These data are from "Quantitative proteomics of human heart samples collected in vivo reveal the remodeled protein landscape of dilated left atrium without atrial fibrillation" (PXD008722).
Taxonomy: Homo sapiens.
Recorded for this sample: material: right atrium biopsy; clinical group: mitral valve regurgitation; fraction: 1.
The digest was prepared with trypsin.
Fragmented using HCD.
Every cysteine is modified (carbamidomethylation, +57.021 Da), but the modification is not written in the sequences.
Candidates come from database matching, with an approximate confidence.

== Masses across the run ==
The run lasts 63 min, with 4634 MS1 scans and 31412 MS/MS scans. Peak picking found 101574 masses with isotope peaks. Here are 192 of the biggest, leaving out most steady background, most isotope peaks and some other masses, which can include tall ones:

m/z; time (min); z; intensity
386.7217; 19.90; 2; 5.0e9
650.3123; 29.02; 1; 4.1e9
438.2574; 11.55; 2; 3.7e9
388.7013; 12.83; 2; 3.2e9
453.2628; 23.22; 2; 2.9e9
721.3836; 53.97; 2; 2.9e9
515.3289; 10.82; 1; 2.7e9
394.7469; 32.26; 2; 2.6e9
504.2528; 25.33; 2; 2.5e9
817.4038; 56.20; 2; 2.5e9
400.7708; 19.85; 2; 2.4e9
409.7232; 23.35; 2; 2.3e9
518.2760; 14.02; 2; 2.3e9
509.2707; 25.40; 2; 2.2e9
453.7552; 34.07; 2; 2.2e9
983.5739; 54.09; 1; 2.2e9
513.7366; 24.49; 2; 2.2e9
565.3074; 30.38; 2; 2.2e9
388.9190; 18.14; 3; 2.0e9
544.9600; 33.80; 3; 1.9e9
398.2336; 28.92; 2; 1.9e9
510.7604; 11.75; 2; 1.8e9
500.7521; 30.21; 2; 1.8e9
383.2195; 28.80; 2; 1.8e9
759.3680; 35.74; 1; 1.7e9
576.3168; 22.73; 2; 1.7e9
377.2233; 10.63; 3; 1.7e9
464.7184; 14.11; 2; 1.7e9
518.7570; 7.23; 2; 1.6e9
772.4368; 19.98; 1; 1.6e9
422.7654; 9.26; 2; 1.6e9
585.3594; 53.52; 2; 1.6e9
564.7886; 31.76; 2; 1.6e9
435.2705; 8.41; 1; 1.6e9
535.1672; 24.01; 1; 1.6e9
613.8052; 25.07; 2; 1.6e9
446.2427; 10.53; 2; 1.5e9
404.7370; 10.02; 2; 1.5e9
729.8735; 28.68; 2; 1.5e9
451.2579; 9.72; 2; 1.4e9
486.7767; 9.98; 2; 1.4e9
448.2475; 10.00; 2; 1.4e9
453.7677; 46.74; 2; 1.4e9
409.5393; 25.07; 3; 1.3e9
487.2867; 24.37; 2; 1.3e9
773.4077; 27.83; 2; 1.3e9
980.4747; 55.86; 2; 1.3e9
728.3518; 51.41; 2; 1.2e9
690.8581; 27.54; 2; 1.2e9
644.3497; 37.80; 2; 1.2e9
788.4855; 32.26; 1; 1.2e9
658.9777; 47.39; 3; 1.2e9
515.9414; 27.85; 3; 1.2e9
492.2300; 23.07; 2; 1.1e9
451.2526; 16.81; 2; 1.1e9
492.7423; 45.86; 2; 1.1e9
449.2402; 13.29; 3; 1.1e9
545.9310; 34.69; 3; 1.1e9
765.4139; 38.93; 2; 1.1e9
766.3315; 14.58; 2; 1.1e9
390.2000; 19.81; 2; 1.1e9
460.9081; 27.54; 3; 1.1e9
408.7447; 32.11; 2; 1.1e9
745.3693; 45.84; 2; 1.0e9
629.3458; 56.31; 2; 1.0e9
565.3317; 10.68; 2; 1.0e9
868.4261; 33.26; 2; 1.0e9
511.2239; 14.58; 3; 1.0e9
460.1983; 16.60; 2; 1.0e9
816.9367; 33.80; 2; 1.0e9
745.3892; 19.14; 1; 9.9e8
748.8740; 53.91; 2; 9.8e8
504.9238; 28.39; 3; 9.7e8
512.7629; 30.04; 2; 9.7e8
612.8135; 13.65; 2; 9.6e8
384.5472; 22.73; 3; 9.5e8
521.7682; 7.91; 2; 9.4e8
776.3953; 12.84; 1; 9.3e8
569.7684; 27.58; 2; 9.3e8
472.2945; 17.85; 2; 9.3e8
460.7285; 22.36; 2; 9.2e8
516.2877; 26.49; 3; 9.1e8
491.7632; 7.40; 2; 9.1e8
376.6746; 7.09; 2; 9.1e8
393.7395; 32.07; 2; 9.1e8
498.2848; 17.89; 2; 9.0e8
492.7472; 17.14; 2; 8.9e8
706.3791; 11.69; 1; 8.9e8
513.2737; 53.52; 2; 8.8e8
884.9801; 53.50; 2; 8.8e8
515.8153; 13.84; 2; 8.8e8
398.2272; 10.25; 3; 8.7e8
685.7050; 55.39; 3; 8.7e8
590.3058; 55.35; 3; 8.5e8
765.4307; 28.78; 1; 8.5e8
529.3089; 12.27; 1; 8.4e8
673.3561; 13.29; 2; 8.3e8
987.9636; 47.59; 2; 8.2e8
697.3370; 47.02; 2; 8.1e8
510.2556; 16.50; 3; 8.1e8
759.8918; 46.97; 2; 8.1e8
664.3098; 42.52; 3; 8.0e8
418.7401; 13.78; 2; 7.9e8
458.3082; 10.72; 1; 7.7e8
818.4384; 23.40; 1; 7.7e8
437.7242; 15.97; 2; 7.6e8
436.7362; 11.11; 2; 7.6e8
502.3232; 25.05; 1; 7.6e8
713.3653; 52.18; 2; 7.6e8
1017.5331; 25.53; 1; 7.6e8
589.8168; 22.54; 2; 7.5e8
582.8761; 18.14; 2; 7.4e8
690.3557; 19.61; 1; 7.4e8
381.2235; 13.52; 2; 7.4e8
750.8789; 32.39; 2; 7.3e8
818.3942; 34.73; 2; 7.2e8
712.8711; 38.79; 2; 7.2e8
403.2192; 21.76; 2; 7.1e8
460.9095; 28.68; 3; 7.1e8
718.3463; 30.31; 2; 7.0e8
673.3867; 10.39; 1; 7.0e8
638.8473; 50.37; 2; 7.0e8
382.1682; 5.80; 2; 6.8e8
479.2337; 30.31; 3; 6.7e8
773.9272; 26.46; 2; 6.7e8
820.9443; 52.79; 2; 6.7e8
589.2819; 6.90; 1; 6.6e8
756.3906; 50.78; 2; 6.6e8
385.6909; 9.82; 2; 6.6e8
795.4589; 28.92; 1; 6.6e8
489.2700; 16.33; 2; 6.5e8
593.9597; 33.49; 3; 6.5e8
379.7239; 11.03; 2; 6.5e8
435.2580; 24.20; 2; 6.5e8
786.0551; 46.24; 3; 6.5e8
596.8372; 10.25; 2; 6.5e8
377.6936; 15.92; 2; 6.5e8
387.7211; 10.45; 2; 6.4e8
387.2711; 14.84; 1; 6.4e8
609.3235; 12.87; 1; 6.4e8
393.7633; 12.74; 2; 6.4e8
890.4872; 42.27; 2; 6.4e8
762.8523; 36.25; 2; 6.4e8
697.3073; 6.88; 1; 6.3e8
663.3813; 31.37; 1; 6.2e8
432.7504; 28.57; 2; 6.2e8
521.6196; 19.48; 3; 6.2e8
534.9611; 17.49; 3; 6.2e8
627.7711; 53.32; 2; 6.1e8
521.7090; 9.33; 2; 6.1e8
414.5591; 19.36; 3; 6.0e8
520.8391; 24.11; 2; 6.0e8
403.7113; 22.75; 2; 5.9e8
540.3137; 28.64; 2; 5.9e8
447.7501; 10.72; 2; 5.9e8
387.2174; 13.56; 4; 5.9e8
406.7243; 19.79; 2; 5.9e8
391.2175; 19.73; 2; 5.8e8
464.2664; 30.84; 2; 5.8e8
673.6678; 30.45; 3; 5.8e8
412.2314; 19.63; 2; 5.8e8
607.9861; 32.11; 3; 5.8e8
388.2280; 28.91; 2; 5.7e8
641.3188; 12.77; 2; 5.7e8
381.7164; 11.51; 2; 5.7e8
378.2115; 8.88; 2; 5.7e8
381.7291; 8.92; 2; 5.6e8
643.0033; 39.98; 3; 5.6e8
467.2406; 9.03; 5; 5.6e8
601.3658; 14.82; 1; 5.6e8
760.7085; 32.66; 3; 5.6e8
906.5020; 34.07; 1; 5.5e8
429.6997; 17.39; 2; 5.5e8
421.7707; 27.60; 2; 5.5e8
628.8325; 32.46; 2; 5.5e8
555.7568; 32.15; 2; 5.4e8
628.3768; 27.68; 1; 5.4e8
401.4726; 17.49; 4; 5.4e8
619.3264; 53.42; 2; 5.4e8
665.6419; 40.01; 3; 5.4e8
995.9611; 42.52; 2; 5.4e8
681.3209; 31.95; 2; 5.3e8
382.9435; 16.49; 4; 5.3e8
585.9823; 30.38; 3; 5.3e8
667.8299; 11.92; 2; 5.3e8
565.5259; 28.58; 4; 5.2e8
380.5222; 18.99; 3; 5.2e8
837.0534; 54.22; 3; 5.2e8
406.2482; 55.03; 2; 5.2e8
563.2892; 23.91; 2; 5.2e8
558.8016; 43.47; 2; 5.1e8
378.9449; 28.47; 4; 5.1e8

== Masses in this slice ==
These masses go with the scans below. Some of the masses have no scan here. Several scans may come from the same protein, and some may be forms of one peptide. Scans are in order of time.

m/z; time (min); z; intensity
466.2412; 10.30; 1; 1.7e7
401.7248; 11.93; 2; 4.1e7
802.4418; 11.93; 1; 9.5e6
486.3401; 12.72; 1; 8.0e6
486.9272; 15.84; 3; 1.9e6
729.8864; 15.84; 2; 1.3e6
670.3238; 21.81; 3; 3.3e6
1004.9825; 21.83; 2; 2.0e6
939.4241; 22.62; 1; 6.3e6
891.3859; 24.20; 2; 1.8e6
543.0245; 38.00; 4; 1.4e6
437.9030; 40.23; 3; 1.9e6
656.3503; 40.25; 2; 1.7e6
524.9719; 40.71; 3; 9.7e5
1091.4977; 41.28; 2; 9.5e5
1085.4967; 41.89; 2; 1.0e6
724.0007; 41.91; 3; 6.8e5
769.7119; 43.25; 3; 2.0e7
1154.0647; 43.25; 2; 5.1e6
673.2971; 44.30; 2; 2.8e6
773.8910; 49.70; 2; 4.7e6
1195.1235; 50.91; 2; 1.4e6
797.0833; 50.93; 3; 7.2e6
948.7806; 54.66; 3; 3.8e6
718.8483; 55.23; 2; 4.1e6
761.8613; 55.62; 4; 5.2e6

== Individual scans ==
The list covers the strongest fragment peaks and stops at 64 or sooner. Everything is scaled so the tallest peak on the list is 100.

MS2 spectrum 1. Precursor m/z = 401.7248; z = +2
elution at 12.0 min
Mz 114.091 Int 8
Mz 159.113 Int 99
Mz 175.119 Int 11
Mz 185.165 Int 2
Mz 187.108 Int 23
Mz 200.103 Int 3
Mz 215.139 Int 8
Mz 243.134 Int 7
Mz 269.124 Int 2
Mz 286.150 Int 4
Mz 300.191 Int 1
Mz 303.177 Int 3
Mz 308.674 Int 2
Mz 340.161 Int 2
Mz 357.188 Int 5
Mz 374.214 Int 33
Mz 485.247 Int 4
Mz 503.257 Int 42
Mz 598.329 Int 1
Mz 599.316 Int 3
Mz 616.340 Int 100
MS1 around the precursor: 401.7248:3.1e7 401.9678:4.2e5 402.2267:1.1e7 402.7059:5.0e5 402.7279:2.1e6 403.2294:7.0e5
Proposed peptides: {"SVLEAQR": "99%"}
Protein: Toll-interacting protein (TOLLIP, Q9H0E2)
Peak identities: 175.119 [y1], 303.177 [y2], 374.214 [y3], 503.257 [y4], 616.340 [y5], 308.674 [y5^2], 187.108 [b2], 300.191 [b3], 286.150 [y2-NH3], 357.188 [y3-NH3], 485.247 [y4-H2O], 598.329 [y5-H2O], 599.316 [y5-NH3], 159.113 [a2], 200.103 [AQ internal], 215.139 [LE-CO internal], 243.134 [LE internal]

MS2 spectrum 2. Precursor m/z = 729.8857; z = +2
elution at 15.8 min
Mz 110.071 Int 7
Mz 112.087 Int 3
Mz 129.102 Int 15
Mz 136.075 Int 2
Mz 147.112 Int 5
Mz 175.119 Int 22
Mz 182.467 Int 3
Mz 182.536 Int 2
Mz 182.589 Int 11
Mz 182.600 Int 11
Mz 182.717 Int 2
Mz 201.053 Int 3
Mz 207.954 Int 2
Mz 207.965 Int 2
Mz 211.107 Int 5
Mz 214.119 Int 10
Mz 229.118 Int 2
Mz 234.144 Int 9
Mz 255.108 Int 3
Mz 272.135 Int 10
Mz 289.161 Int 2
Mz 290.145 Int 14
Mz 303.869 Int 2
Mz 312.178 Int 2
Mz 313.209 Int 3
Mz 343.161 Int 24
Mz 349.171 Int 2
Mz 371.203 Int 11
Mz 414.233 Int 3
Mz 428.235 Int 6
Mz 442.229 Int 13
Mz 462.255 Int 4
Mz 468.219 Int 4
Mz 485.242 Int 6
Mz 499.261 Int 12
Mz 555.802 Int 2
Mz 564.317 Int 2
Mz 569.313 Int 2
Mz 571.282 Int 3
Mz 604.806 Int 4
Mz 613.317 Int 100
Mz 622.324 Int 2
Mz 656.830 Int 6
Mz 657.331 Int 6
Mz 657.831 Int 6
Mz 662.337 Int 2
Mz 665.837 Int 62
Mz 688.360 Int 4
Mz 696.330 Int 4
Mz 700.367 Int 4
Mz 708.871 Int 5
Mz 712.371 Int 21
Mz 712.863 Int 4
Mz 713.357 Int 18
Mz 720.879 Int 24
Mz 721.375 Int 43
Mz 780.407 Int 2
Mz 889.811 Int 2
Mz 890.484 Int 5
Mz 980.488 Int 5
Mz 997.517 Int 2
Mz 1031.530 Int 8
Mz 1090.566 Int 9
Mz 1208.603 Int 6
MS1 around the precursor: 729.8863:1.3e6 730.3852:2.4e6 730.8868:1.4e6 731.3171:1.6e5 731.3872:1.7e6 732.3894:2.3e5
Proposed peptides: {"RRDQIQAELDSK": "99%"}
Protein: Sorting nexin-7 (SNX7, Q9UNH6)
Peak identities: 147.112 [y1], 234.144 [y2], 349.171 [y3], 462.255 [y4], 662.337 [y6], 1031.530 [y9], 313.209 [b2], 428.235 [b3], 997.517 [b8], 499.261 [b8^2], 555.802 [b9^2], 613.317 [b10^2], 656.830 [b11^2], 129.102 [y1-H2O], 780.407 [b6-NH3], 980.488 [b8-NH3], 1208.603 [b10-NH3], 604.806 [b10-NH3^2], 720.879 [prec-H2O^2], 721.375 [prec-NH3^2], 229.118 [LD internal], 272.135 [RD internal], 442.229 [IQAE internal], 112.087 [imm(R-NH3)], 657.331 [b11^2 M+1], 657.831 [b11^2 M+2]

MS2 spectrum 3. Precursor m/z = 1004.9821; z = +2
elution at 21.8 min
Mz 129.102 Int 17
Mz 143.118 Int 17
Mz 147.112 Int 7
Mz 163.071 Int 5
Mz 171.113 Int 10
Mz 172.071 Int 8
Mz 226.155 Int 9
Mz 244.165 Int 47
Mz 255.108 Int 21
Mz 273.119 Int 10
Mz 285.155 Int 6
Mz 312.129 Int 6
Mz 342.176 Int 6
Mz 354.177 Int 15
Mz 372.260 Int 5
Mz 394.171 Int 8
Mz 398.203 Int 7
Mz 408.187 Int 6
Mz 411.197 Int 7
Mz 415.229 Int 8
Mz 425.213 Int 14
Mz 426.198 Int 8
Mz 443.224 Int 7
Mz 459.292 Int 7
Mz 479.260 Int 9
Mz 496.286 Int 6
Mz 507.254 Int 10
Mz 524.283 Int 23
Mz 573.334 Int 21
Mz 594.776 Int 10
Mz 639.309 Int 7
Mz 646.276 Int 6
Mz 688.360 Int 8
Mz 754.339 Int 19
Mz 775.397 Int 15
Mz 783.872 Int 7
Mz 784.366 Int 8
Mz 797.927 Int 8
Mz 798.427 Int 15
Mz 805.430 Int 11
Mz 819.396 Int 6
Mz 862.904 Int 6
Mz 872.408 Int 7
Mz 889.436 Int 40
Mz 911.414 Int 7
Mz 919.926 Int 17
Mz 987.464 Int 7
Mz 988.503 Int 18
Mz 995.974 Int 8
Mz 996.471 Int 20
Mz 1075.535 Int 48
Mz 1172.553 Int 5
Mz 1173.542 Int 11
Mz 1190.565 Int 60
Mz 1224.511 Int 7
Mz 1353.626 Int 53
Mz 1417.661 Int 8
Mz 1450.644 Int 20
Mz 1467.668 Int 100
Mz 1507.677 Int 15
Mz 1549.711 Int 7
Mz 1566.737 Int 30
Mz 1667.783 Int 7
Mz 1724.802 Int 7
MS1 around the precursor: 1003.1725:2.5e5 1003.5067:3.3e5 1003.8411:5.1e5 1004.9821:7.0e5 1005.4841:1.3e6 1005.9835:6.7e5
Proposed peptides: {"GINGTVNYDSVNSDNSKPK": "99%"}
Protein: Leiomodin-2 (LMOD2, Q6P5Q4)
Peak identities: 147.112 [y1], 244.165 [y2], 372.260 [y3], 459.292 [y4], 573.334 [y5], 688.360 [y6], 775.397 [y7], 889.436 [y8], 988.503 [y9], 1075.535 [y10], 1190.565 [y11], 1353.626 [y12], 1467.668 [y13], 1566.737 [y14], 783.872 [y14^2], 1667.783 [y15], 1724.802 [y16], 862.904 [y16^2], 919.926 [y17^2], 171.113 [b2], 285.155 [b3], 342.176 [b4], 443.224 [b5], 819.396 [b8], 129.102 [y1-H2O], 226.155 [y2-H2O], 872.408 [y8-NH3], 1172.553 [y11-H2O], 1173.542 [y11-NH3], 1450.644 [y13-NH3], 1549.711 [y14-NH3], 911.414 [y17-NH3^2], 425.213 [b5-H2O], 426.198 [b5-NH3], 524.283 [b6-H2O], 639.309 [b7-NH3], 143.118 [a2], 415.229 [a5], 995.974 [prec-H2O^2], 996.471 [prec-NH3^2], 172.071 [NG internal], 255.108 [NGT-H2O internal], 273.119 [NGT internal]

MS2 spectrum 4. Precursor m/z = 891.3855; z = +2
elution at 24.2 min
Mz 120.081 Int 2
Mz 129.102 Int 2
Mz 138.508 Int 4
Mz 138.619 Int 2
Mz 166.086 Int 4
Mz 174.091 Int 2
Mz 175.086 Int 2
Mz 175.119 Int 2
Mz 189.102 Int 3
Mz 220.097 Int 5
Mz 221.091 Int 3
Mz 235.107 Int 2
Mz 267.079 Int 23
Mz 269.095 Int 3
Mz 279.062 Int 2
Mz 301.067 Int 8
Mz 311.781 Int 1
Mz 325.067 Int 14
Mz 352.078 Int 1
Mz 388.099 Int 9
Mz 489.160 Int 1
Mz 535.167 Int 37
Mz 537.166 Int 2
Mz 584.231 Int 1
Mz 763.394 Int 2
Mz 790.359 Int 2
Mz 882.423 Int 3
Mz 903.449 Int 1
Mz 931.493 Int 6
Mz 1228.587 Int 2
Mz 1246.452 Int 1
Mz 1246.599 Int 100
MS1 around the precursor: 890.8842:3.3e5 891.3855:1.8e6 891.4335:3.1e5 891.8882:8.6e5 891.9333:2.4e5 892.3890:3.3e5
Proposed peptides: no reliable match

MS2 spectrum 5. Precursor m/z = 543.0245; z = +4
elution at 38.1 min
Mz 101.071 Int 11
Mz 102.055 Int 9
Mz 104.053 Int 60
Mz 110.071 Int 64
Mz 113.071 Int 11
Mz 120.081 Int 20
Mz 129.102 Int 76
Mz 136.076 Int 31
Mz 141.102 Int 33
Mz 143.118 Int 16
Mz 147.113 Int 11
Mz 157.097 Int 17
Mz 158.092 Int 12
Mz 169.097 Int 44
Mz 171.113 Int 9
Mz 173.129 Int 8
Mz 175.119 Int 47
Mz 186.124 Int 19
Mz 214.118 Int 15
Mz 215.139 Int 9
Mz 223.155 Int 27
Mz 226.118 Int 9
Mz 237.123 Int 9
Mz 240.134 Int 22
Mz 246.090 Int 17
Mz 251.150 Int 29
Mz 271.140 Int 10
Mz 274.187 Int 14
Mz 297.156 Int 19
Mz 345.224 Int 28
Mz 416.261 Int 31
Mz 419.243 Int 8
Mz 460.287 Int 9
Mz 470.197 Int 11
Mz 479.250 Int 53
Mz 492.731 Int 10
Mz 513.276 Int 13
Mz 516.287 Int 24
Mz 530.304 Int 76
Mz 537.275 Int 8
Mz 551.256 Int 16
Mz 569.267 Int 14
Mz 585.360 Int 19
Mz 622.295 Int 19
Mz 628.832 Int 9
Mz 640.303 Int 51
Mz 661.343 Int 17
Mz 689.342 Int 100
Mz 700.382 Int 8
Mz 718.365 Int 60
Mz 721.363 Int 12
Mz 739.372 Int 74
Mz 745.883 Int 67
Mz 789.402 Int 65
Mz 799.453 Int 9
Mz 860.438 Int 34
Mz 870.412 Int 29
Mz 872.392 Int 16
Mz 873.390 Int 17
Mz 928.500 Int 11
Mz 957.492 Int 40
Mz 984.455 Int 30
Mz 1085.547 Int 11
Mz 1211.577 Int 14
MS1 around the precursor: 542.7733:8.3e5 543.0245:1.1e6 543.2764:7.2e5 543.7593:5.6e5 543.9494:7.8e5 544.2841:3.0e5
Proposed peptides: {"SGSHTVAVMNVGAPAAGMNAAVR isolated at M+1": "99%"}
Protein: ATP-dependent 6-phosphofructokinase, muscle type (PFKM, P08237)
Peak identities: 175.119 [y1], 274.187 [y2], 345.224 [y3], 416.261 [y4], 530.304 [y5], 661.343 [y6], 718.365 [y7], 789.402 [y8], 860.438 [y9], 957.492 [y10], 479.250 [y10^2], 1085.547 [y12], 470.197 [b5], 569.267 [b6], 640.303 [b7], 739.372 [b8], 870.412 [b9], 984.455 [b10], 492.731 [b10^2], 1211.577 [b13], 158.092 [y1-NH3], 513.276 [y5-NH3], 551.256 [b6-H2O], 622.295 [b7-H2O], 721.363 [b8-H2O], 129.102 [VG-CO internal], 141.102 [AP-CO internal], 143.118 [VA-CO internal], 157.097 [VG internal], 169.097 [AP internal], 171.113 [VA internal], 186.124 [NV-CO internal], 214.118 [NV internal], 226.118 [GAP internal], 240.134 [APA internal], 246.090 [MN internal], 271.140 [NVG internal], 297.156 [GAPA internal], 104.053 [imm(M)], 110.071 [imm(H)]

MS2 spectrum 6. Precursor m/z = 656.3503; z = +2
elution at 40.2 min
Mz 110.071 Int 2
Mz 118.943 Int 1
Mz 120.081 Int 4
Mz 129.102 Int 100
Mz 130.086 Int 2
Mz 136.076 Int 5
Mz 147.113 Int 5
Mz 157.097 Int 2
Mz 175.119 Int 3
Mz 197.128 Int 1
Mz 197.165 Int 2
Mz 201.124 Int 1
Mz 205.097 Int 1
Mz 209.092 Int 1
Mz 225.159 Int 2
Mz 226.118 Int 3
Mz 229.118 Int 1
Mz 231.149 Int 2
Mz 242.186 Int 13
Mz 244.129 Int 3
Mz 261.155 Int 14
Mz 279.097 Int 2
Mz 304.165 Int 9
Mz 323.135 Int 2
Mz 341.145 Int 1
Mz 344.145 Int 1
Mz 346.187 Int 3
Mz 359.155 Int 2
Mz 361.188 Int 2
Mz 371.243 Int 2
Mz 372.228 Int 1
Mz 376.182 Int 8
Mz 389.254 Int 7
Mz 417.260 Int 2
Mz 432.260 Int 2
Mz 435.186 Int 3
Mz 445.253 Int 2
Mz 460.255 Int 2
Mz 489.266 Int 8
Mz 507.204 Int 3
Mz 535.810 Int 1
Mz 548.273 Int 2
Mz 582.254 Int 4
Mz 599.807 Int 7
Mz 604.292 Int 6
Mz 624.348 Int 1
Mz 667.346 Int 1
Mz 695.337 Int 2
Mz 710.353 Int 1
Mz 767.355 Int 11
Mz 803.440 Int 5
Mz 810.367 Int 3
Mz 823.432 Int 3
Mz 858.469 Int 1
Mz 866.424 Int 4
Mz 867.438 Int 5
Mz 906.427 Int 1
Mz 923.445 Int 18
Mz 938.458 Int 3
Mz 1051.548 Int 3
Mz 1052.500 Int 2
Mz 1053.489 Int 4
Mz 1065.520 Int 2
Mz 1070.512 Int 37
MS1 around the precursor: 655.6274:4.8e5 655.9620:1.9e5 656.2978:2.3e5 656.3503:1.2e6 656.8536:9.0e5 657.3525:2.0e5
Proposed peptides: {"LKFGVYDIDNK": "99%"}
Protein: Copine-3 (CPNE3, O75131)
Peak identities: 147.113 [y1], 261.155 [y2], 376.182 [y3], 489.266 [y4], 604.292 [y5], 767.355 [y6], 866.424 [y7], 923.445 [y8], 1070.512 [y9], 599.807 [y10^2], 242.186 [b2], 389.254 [b3], 823.432 [b7], 1051.548 [b9], 129.102 [y1-H2O], 130.086 [y1-NH3], 244.129 [y2-NH3], 359.155 [y3-NH3], 906.427 [y8-NH3], 1052.500 [y9-H2O], 1053.489 [y9-NH3], 225.159 [b2-NH3], 371.243 [b3-H2O], 372.228 [b3-NH3], 157.097 [GV internal], 201.124 [DI-CO internal], 205.097 [FG internal], 229.118 [DI internal], 279.097 [YD internal], 304.165 [FGV internal], 344.145 [DID internal], 432.260 [KFGV internal], 435.186 [GVYD internal], 507.204 [YDID internal], 120.081 [imm(F)], 136.076 [imm(Y)]

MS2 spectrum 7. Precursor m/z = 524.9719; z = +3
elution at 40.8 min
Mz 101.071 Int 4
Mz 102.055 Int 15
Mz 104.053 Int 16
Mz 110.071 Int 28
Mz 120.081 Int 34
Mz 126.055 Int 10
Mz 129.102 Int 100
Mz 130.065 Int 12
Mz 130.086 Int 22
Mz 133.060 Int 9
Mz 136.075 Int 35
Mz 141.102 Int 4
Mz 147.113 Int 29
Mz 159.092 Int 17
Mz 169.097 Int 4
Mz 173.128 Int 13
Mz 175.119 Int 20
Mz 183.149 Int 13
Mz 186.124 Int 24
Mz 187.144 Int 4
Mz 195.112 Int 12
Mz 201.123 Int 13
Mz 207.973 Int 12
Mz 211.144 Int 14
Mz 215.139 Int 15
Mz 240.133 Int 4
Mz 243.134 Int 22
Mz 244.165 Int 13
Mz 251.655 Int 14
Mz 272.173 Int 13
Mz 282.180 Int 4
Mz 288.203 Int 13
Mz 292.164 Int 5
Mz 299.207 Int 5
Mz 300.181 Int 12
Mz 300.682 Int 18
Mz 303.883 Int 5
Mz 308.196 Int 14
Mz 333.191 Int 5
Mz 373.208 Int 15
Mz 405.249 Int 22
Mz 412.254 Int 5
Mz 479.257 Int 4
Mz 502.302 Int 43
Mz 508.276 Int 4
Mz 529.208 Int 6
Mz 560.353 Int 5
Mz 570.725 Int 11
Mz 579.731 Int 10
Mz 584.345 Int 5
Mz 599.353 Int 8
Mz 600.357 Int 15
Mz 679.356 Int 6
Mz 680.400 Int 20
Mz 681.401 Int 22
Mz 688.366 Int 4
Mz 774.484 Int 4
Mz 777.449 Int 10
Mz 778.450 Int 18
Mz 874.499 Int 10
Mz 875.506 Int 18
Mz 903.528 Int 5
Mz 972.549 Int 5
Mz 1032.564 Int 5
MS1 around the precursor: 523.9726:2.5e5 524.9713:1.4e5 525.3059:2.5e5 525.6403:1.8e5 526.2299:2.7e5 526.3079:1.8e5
Proposed peptides: {"LPPPPPPPPPPLPEK isolated at M+3": "90%"}
Protein: Leiomodin-2 (LMOD2, Q6P5Q4)
Peak identities: 147.113 [y1], 373.208 [y3], 680.400 [y6], 777.449 [y7], 874.499 [y8], 211.144 [b2], 308.196 [b3], 405.249 [b4], 502.302 [b5], 599.353 [b6], 129.102 [y1-H2O], 130.086 [y1-NH3], 183.149 [a2], 292.164 [PPP internal], 102.055 [imm(E)], 600.357 [b6 M+1], 681.401 [y6 M+1], 778.450 [y7 M+1], 875.506 [y8 M+1]
Further peaks fit a co-eluting peptide: GKIELEETIKVWK [z=3] - 186.124 [b2], 299.207 [b3], 333.191 [y2], 560.353 [y4], 774.484 [y6], 903.528 [y7]

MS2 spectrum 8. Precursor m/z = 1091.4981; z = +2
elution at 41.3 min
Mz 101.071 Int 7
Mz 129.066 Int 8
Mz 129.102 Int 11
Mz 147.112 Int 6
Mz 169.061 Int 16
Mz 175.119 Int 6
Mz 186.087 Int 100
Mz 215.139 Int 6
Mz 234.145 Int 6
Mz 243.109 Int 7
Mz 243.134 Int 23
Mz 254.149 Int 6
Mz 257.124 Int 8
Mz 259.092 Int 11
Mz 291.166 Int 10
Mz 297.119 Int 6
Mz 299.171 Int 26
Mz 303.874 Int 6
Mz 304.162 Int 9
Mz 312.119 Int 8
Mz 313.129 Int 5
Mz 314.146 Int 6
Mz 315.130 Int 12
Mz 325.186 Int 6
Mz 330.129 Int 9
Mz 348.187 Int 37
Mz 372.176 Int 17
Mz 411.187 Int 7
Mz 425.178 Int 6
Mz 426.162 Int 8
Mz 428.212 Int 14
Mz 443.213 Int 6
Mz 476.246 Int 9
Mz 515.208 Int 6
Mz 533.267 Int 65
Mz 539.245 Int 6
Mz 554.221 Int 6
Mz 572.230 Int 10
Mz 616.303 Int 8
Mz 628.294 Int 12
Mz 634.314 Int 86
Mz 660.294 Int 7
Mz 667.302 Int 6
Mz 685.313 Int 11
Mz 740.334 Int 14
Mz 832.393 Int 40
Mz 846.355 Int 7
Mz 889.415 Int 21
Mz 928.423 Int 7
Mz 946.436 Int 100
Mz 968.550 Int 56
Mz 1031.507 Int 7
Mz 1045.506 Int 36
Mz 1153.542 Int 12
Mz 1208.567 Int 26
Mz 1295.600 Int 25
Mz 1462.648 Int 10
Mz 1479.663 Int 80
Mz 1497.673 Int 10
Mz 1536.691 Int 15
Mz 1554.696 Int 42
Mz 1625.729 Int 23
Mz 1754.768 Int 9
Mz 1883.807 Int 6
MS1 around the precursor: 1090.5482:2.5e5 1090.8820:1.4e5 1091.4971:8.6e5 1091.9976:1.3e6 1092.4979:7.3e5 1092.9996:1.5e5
Proposed peptides: {"GQIEEAGWS(+27.99)YVGGWTGQGGSK": "80%"}
Protein: ATP-dependent 6-phosphofructokinase, muscle type (PFKM, P08237), if the peptide is right
Peak identities: 147.112 [y1], 234.145 [y2], 291.166 [y3], 348.187 [y4], 476.246 [y5], 533.267 [y6], 634.314 [y7], 1497.673 [y14], 1554.696 [y15], 1625.729 [y16], 1754.768 [y17], 1883.807 [y18], 186.087 [b2], 299.171 [b3], 428.212 [b4], 628.294 [b6], 685.313 [b7], 129.102 [y1-H2O], 616.303 [y7-H2O], 1479.663 [y14-H2O], 740.334 [y14-H2O^2], 1536.691 [y15-H2O], 169.061 [b2-NH3], 411.187 [b4-NH3], 539.245 [b5-H2O], 667.302 [b7-H2O], 129.066 [AG internal], 215.139 [IE-CO internal], 243.109 [GQG internal], 243.134 [IE internal], 259.092 [EE internal], 312.119 [EEA-H2O internal], 330.129 [EEA internal], 372.176 [IEE internal], 443.213 [IEEA internal], 101.071 [imm(Q)]

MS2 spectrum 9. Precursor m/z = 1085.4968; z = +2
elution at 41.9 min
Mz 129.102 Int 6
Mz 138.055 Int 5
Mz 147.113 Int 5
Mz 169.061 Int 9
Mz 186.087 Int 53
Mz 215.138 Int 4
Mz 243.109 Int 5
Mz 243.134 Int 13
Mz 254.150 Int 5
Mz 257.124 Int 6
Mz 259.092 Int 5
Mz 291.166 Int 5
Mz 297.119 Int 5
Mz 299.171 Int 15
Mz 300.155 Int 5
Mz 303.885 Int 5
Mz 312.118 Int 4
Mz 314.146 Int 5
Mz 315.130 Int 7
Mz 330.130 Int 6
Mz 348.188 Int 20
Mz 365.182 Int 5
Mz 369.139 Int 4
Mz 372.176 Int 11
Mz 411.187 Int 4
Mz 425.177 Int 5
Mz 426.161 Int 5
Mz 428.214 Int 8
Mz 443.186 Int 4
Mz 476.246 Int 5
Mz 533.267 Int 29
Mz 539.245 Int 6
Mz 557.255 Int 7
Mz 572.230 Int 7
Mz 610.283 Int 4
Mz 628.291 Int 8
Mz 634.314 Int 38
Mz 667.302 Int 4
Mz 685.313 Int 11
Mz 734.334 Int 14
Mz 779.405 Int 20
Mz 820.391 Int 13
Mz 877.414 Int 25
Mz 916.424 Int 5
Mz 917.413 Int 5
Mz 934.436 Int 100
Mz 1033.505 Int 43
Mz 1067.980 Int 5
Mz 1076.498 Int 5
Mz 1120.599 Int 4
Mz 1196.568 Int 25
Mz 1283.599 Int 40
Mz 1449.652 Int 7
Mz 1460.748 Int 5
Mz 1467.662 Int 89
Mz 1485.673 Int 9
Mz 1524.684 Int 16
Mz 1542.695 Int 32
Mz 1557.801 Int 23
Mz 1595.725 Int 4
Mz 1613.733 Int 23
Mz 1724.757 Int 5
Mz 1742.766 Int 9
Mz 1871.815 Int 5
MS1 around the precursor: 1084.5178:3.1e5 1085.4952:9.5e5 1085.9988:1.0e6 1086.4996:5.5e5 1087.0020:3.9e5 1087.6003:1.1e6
Proposed peptides: {"GQIEEAGW(+15.99)SYVGGWTGQGGSK": "90%"}
Protein: ATP-dependent 6-phosphofructokinase, muscle type (PFKM, P08237)
Peak identities: 147.113 [y1], 291.166 [y3], 348.188 [y4], 476.246 [y5], 533.267 [y6], 634.314 [y7], 820.391 [y8], 877.414 [y9], 934.436 [y10], 1033.505 [y11], 1196.568 [y12], 1283.599 [y13], 1485.673 [y14], 1542.695 [y15], 1613.733 [y16], 1742.766 [y17], 1871.815 [y18], 186.087 [b2], 299.171 [b3], 428.214 [b4], 557.255 [b5], 628.291 [b6], 685.313 [b7], 129.102 [y1-H2O], 916.424 [y10-H2O], 917.413 [y10-NH3], 1467.662 [y14-H2O], 734.334 [y14-H2O^2], 1524.684 [y15-H2O], 1595.725 [y16-H2O], 1724.757 [y17-H2O], 169.061 [b2-NH3], 411.187 [b4-NH3], 539.245 [b5-H2O], 610.283 [b6-H2O], 667.302 [b7-H2O], 215.138 [IE-CO internal], 243.109 [GQG internal], 243.134 [IE internal], 259.092 [EE internal], 312.118 [EEA-H2O internal], 330.130 [EEA internal], 372.176 [IEE internal]

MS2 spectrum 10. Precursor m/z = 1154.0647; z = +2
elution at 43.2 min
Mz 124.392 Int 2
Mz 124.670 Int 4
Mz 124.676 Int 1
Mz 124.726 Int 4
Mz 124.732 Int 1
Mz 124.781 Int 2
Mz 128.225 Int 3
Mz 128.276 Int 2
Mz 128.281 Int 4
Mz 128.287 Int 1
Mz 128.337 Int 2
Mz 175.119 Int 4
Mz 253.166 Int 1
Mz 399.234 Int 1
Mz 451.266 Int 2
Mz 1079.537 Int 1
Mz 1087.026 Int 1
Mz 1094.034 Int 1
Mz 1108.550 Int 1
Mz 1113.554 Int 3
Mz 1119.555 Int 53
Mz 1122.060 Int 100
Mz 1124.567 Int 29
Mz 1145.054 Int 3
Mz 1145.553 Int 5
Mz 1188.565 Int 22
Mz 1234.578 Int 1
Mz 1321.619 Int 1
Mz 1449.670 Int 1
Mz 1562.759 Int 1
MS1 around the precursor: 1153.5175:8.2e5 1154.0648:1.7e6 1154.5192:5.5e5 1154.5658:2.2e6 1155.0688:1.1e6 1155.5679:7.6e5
Proposed peptides: {"IREGM(+15.99)AALQSDPWQQELYR": "90%"}
Protein: Very long-chain specific acyl-CoA dehydrogenase, mitochondrial (ACADVL, P49748)
Peak identities: 175.119 [y1], 451.266 [y3], 1119.555 [y8], 1234.578 [y9], 1321.619 [y10], 1449.670 [y11], 1562.759 [y12], 399.234 [b3], 1188.565 [b11], 253.166 [b2-NH3], 1124.567 [b11-CH4SO], 1122.060 [prec-CH4SO^2], 1145.054 [prec-H2O^2], 1145.553 [prec-NH3^2]

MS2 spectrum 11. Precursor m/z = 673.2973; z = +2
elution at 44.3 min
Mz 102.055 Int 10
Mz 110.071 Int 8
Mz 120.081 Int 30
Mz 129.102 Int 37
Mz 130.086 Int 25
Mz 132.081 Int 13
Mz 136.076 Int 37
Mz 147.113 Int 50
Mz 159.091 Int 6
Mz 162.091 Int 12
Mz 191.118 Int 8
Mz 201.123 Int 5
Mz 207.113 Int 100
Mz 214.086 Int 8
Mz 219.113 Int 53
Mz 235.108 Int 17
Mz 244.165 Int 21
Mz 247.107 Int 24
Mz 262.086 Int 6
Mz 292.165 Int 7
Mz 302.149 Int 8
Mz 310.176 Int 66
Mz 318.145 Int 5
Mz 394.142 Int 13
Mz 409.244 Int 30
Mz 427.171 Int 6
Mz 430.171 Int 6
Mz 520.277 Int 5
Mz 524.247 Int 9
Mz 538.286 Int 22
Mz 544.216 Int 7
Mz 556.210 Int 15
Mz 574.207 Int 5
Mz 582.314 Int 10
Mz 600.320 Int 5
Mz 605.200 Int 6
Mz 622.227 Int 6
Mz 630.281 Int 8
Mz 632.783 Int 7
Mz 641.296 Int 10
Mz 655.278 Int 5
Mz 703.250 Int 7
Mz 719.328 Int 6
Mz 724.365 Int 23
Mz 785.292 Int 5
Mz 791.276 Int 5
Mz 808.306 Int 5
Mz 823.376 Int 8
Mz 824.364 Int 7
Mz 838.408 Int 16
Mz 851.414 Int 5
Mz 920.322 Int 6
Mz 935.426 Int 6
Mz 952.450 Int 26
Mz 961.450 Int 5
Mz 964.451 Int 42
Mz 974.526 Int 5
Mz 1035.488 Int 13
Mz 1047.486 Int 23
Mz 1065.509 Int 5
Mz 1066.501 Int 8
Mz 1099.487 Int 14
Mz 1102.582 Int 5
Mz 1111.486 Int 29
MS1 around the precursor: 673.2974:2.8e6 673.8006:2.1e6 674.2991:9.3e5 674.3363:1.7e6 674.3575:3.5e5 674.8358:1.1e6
Proposed peptides: unassigned

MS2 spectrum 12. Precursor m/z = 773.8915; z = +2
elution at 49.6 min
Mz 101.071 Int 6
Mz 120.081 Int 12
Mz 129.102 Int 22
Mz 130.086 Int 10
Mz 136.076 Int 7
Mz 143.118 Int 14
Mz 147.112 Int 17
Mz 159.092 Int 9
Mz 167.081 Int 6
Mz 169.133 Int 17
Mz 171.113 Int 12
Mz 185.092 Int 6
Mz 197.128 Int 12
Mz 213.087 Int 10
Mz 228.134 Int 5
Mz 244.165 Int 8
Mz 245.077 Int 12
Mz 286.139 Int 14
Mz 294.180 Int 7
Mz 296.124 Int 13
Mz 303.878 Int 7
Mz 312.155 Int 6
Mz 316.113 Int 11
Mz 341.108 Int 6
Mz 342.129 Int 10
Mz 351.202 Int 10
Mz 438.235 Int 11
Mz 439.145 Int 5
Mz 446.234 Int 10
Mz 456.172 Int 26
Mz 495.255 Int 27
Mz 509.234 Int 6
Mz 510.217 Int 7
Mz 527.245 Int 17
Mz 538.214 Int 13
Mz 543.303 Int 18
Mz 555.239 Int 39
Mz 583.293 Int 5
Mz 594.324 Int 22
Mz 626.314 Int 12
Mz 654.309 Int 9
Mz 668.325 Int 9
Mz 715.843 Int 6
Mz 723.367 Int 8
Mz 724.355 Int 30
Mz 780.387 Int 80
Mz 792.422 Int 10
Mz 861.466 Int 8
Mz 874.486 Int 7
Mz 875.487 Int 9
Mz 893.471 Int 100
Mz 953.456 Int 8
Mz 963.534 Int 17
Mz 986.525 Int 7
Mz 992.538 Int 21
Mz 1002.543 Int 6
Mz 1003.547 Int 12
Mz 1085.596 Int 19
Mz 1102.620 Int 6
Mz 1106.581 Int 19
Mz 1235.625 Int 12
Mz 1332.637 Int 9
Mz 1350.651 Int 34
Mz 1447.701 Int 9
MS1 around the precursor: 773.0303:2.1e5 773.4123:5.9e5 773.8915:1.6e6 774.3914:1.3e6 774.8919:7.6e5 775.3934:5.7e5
Proposed peptides: {"VPS(+27.99)ENVLGEVGSGFK": "90%"}
Protein: Very long-chain specific acyl-CoA dehydrogenase, mitochondrial (ACADVL, P49748)
Peak identities: 147.112 [y1], 294.180 [y2], 351.202 [y3], 438.235 [y4], 495.255 [y5], 594.324 [y6], 723.367 [y7], 780.387 [y8], 893.471 [y9], 992.538 [y10], 1106.581 [y11], 1235.625 [y12], 1350.651 [y13], 1447.701 [y14], 724.355 [y14^2], 197.128 [b2], 312.155 [b3], 555.239 [b5], 654.309 [b6], 953.456 [b9], 129.102 [y1-H2O], 130.086 [y1-NH3], 1332.637 [y13-H2O], 715.843 [y14-NH3^2], 538.214 [b5-NH3], 169.133 [a2], 527.245 [a5], 626.314 [a6], 143.118 [LG-CO internal], 171.113 [LG internal], 185.092 [PS(+27.99)-CO internal], 213.087 [PS(+27.99) internal], 245.077 [S(+27.99)E internal], 286.139 [GEV internal], 342.129 [PS(+27.99)E internal], 456.172 [PS(+27.99)EN internal], 668.325 [PS(+27.99)ENVL internal], 120.081 [imm(F)]

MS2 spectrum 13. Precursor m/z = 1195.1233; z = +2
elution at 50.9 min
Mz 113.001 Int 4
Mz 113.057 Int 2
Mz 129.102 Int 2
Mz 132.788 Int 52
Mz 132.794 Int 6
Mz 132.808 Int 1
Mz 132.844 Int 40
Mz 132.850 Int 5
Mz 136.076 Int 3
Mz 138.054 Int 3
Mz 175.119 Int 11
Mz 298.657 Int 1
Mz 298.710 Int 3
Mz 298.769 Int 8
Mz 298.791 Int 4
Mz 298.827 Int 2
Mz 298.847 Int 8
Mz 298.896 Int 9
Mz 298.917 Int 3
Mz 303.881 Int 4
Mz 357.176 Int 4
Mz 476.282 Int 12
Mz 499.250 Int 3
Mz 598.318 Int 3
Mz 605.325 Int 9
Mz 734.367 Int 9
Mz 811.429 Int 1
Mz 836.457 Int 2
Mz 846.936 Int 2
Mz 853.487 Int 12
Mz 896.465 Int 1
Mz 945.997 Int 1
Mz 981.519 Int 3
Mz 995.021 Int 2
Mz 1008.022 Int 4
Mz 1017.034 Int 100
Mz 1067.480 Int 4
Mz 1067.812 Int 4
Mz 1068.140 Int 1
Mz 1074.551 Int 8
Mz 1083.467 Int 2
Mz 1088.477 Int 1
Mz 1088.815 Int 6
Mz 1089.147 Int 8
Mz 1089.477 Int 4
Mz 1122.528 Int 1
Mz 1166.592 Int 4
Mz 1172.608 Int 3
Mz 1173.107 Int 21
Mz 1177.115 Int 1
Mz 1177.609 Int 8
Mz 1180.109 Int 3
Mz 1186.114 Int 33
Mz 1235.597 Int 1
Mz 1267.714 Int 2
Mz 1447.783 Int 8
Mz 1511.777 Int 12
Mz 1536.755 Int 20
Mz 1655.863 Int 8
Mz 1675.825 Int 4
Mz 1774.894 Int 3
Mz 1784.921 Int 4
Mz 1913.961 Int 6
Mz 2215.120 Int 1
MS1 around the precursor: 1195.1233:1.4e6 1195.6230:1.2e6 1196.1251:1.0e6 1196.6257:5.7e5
Proposed peptides: {"LQDAAVVRPGFLSTAEEETLSR": "99%"}
Protein: Alpha-ketoglutarate-dependent dioxygenase alkB homolog 7, mitochondrial (ALKBH7, Q9BT30)
Peak identities: 175.119 [y1], 476.282 [y4], 605.325 [y5], 734.367 [y6], 1122.528 [y10], 1235.597 [y11], 1536.755 [y14], 846.936 [y15^2], 896.465 [y16^2], 945.997 [y17^2], 981.519 [y18^2], 1017.034 [y19^2], 1074.551 [y20^2], 357.176 [b3], 499.250 [b5], 598.318 [b6], 853.487 [b8], 1267.714 [b12], 1655.863 [b16], 1784.921 [b17], 1913.961 [b18], 2215.120 [b21], 1675.825 [y15-NH3], 1774.894 [y16-NH3], 836.457 [b8-NH3], 1186.114 [prec-H2O^2]

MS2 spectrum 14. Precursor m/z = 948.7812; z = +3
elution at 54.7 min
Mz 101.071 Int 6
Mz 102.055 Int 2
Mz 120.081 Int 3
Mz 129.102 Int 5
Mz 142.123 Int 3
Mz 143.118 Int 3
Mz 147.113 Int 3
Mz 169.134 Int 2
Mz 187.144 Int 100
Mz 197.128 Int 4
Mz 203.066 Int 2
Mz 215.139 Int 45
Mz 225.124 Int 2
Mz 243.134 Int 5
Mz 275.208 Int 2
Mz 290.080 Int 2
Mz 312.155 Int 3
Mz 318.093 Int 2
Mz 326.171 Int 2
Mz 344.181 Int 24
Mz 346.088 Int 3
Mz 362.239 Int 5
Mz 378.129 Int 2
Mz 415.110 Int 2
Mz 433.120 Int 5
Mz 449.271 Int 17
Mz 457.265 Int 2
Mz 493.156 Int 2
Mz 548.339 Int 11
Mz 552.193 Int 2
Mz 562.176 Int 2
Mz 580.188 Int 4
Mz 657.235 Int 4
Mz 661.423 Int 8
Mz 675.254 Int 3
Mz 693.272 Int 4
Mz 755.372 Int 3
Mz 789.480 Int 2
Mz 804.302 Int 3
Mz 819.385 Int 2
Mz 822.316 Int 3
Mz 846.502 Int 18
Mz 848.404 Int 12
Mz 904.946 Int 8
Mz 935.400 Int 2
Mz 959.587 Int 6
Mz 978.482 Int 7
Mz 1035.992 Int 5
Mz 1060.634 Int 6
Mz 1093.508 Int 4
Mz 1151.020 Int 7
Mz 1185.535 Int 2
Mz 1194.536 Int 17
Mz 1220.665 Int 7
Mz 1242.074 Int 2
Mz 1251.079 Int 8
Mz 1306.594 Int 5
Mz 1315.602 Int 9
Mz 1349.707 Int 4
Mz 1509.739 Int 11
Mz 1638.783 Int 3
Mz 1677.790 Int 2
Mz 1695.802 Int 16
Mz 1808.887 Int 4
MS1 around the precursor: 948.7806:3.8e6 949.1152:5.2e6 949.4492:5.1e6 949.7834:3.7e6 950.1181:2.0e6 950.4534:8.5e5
Proposed peptides: {"TIELSDDDFLGECECTLGQIVSSKK": "99%"}
Protein: Copine-3 (CPNE3, O75131)
Peak identities: 147.113 [y1], 275.208 [y2], 362.239 [y3], 449.271 [y4], 548.339 [y5], 661.423 [y6], 789.480 [y7], 846.502 [y8], 959.587 [y9], 1060.634 [y10], 1220.665 [y11], 1349.707 [y12], 1509.739 [y13], 755.372 [y13^2], 1638.783 [y14], 1695.802 [y15], 848.404 [y15^2], 1808.887 [y16], 904.946 [y16^2], 978.482 [y17^2], 1035.992 [y18^2], 1093.508 [y19^2], 1151.020 [y20^2], 1194.536 [y21^2], 1251.079 [y22^2], 1315.602 [y23^2], 215.139 [b2], 344.181 [b3], 457.265 [b4], 129.102 [y1-H2O], 1677.790 [y15-H2O], 1185.535 [y21-H2O^2], 1242.074 [y22-H2O^2], 1306.594 [y23-H2O^2], 197.128 [b2-H2O], 326.171 [b3-H2O], 187.144 [a2], 203.066 [SD internal], 225.124 [IE-H2O internal], 243.134 [IE internal], 290.080 [EC internal], 318.093 [SDD internal], 346.088 [DDD internal], 378.129 [DDF internal], 433.120 [SDDD internal], 493.156 [DDDF internal], 101.071 [imm(Q)], 102.055 [imm(E)], 120.081 [imm(F)]

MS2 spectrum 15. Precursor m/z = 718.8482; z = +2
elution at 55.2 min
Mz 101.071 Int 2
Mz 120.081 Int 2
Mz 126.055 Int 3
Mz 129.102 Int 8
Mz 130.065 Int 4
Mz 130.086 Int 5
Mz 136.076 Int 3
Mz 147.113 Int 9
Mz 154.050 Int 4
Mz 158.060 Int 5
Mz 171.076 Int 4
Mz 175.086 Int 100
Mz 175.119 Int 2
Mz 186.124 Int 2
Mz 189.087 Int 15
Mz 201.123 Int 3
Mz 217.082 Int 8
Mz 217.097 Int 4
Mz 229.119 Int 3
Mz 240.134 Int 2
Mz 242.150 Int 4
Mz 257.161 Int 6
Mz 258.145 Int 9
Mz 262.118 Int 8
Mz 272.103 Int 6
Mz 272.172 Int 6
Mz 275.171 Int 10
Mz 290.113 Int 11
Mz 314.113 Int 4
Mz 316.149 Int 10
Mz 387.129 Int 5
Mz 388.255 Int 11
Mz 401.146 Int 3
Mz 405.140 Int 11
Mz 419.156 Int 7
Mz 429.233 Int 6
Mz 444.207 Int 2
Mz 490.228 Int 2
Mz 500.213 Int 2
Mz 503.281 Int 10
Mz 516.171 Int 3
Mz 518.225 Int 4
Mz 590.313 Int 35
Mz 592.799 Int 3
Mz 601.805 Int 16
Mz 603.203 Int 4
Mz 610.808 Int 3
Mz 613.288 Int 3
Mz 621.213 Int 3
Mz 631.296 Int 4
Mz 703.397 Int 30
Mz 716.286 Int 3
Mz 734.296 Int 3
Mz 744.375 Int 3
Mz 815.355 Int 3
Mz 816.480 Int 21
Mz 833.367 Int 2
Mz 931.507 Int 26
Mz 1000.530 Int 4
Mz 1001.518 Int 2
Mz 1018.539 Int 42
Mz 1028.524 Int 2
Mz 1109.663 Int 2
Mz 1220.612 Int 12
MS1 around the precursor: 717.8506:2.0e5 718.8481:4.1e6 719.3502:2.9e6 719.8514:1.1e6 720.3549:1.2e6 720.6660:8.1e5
Proposed peptides: {"SEW(+15.99)SDLLSDLQK": "90%"}
Protein: ATP-dependent 6-phosphofructokinase, muscle type (PFKM, P08237)
Peak identities: 147.113 [y1], 275.171 [y2], 388.255 [y3], 503.281 [y4], 590.313 [y5], 703.397 [y6], 816.480 [y7], 931.507 [y8], 1018.539 [y9], 1220.612 [y10], 610.808 [y10^2], 217.082 [b2], 419.156 [b3], 621.213 [b5], 734.296 [b6], 129.102 [y1-H2O], 130.086 [y1-NH3], 257.161 [y2-H2O], 258.145 [y2-NH3], 1000.530 [y9-H2O], 1001.518 [y9-NH3], 601.805 [y10-H2O^2], 401.146 [b3-H2O], 603.203 [b5-H2O], 716.286 [b6-H2O], 189.087 [a2], 201.123 [LS internal], 229.119 [DL internal], 242.150 [LQ internal], 262.118 [W(+15.99)S-CO internal], 272.103 [W(+15.99)S-H2O internal], 290.113 [W(+15.99)S internal], 316.149 [SDL internal], 387.129 [W(+15.99)SD-H2O internal], 405.140 [W(+15.99)SD internal], 429.233 [SDLL internal], 444.207 [SDLQ internal], 518.225 [W(+15.99)SDL internal], 101.071 [imm(Q)]

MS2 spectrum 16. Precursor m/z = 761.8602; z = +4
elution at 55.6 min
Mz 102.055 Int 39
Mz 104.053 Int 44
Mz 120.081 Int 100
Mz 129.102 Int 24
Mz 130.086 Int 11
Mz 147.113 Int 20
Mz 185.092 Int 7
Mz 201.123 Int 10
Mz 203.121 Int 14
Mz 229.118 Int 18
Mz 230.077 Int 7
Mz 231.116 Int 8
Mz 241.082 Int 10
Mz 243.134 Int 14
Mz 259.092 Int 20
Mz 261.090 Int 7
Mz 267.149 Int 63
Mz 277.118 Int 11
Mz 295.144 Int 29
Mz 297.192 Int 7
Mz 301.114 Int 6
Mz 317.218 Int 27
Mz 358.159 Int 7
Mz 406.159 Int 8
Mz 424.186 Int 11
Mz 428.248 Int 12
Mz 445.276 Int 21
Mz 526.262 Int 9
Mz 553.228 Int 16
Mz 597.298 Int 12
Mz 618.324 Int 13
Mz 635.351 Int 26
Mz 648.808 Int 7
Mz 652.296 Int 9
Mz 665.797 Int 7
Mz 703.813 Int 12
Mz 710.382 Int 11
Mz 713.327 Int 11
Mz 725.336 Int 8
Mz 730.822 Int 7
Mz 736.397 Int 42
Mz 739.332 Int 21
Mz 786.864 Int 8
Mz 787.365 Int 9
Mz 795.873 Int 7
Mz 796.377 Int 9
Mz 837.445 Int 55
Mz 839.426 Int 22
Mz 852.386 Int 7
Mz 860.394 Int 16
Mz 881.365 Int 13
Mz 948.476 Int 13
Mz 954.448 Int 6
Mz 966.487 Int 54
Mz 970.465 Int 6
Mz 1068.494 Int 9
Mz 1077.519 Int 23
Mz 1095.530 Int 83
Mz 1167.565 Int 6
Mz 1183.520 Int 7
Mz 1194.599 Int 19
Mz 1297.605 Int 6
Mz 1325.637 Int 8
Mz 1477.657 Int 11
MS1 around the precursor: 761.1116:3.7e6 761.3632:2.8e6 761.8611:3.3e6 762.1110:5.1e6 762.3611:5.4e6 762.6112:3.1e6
Proposed peptides: {"FFEEVNDPAKNDALEMVEETTW(+3.99)QGLK": "90%"}
Protein: Very long-chain specific acyl-CoA dehydrogenase, mitochondrial (ACADVL, P49748)
Peak identities: 147.113 [y1], 317.218 [y3], 445.276 [y4], 635.351 [y5], 736.397 [y6], 837.445 [y7], 966.487 [y8], 1095.530 [y9], 1194.599 [y10], 1325.637 [y11], 295.144 [b2], 424.186 [b3], 553.228 [b4], 652.296 [b5], 881.365 [b7], 703.813 [b12^2], 1477.657 [b13], 739.332 [b13^2], 795.873 [b14^2], 860.394 [b15^2], 129.102 [y1-H2O], 130.086 [y1-NH3], 428.248 [y4-NH3], 618.324 [y5-NH3], 948.476 [y8-H2O], 1077.519 [y9-H2O], 730.822 [b13-NH3^2], 786.864 [b14-H2O^2], 787.365 [b14-NH3^2], 267.149 [a2], 201.123 [EV-CO internal], 203.121 [MV-CO internal], 229.118 [EV internal], 230.077 [ND internal], 231.116 [MV internal], 241.082 [EE-H2O internal], 243.134 [LE internal], 259.092 [EE internal], 261.090 [EM internal], 277.118 [FE internal], 297.192 [PAK internal], 301.114 [NDA internal], 358.159 [EEV internal], 406.159 [FEE internal], 526.262 [PAKND internal], 597.298 [PAKNDA internal], 102.055 [imm(E)], 104.053 [imm(M)], 120.081 [imm(F)], 796.377 [b14^2 M+1]

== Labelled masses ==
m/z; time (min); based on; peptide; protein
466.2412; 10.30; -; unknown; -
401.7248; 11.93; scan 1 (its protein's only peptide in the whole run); SVLEAQR; TOLLIP (rests on one peptide)
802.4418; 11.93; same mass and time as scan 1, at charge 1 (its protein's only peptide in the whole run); SVLEAQR; TOLLIP (rests on one peptide)
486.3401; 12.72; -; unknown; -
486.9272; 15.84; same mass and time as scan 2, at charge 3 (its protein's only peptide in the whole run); RRDQIQAELDSK; SNX7 (rests on one peptide)
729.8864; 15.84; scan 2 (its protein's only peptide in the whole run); RRDQIQAELDSK; SNX7 (rests on one peptide)
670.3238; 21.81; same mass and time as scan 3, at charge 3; GINGTVNYDSVNSDNSKPK; LMOD2
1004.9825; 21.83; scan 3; GINGTVNYDSVNSDNSKPK; LMOD2
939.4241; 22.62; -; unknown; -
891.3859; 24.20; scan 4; unknown; -
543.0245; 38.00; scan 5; SGSHTVAVMNVGAPAAGMNAAVR isolated at M+1; PFKM
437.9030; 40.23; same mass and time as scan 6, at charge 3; LKFGVYDIDNK; CPNE3
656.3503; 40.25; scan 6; LKFGVYDIDNK; CPNE3
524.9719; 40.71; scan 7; LPPPPPPPPPPLPEK isolated at M+3; LMOD2
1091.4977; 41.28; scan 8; GQIEEAGWS(+27.99)YVGGWTGQGGSK (uncertain); PFKM, if the peptide is right
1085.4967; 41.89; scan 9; GQIEEAGW(+15.99)SYVGGWTGQGGSK; PFKM
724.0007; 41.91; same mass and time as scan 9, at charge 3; GQIEEAGW(+15.99)SYVGGWTGQGGSK; PFKM
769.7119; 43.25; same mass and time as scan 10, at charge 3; IREGM(+15.99)AALQSDPWQQELYR; ACADVL
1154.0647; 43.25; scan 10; IREGM(+15.99)AALQSDPWQQELYR; ACADVL
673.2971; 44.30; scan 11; unknown; -
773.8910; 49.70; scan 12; VPS(+27.99)ENVLGEVGSGFK; ACADVL
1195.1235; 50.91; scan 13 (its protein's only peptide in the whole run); LQDAAVVRPGFLSTAEEETLSR; ALKBH7 (rests on one peptide)
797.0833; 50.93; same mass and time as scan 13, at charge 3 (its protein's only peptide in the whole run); LQDAAVVRPGFLSTAEEETLSR; ALKBH7 (rests on one peptide)
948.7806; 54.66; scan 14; TIELSDDDFLGECECTLGQIVSSKK; CPNE3
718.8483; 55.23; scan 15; SEW(+15.99)SDLLSDLQK; PFKM
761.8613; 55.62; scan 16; FFEEVNDPAKNDALEMVEETTW(+3.99)QGLK; ACADVL

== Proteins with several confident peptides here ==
- Scans 3 and 7: 2 peptides of Leiomodin-2 (LMOD2, Q6P5Q4). These scans cover residues 146-164 and 438-452 of its 547 residues.
- Scans 5, 9 and 15: 3 peptides of ATP-dependent 6-phosphofructokinase, muscle type (PFKM, P08237). These scans cover residues 130-141, 398-420 and 446-466 of its 780 residues. Scan 8 may belong here too.
- Scans 6 and 14: 2 peptides of Copine-3 (CPNE3, O75131). These scans cover residues 75-110 of its 537 residues.
- Scans 10, 12 and 16: 3 peptides of Very long-chain specific acyl-CoA dehydrogenase, mitochondrial (ACADVL, P49748). These scans cover residues 112-137, 317-331 and 614-632 of its 655 residues.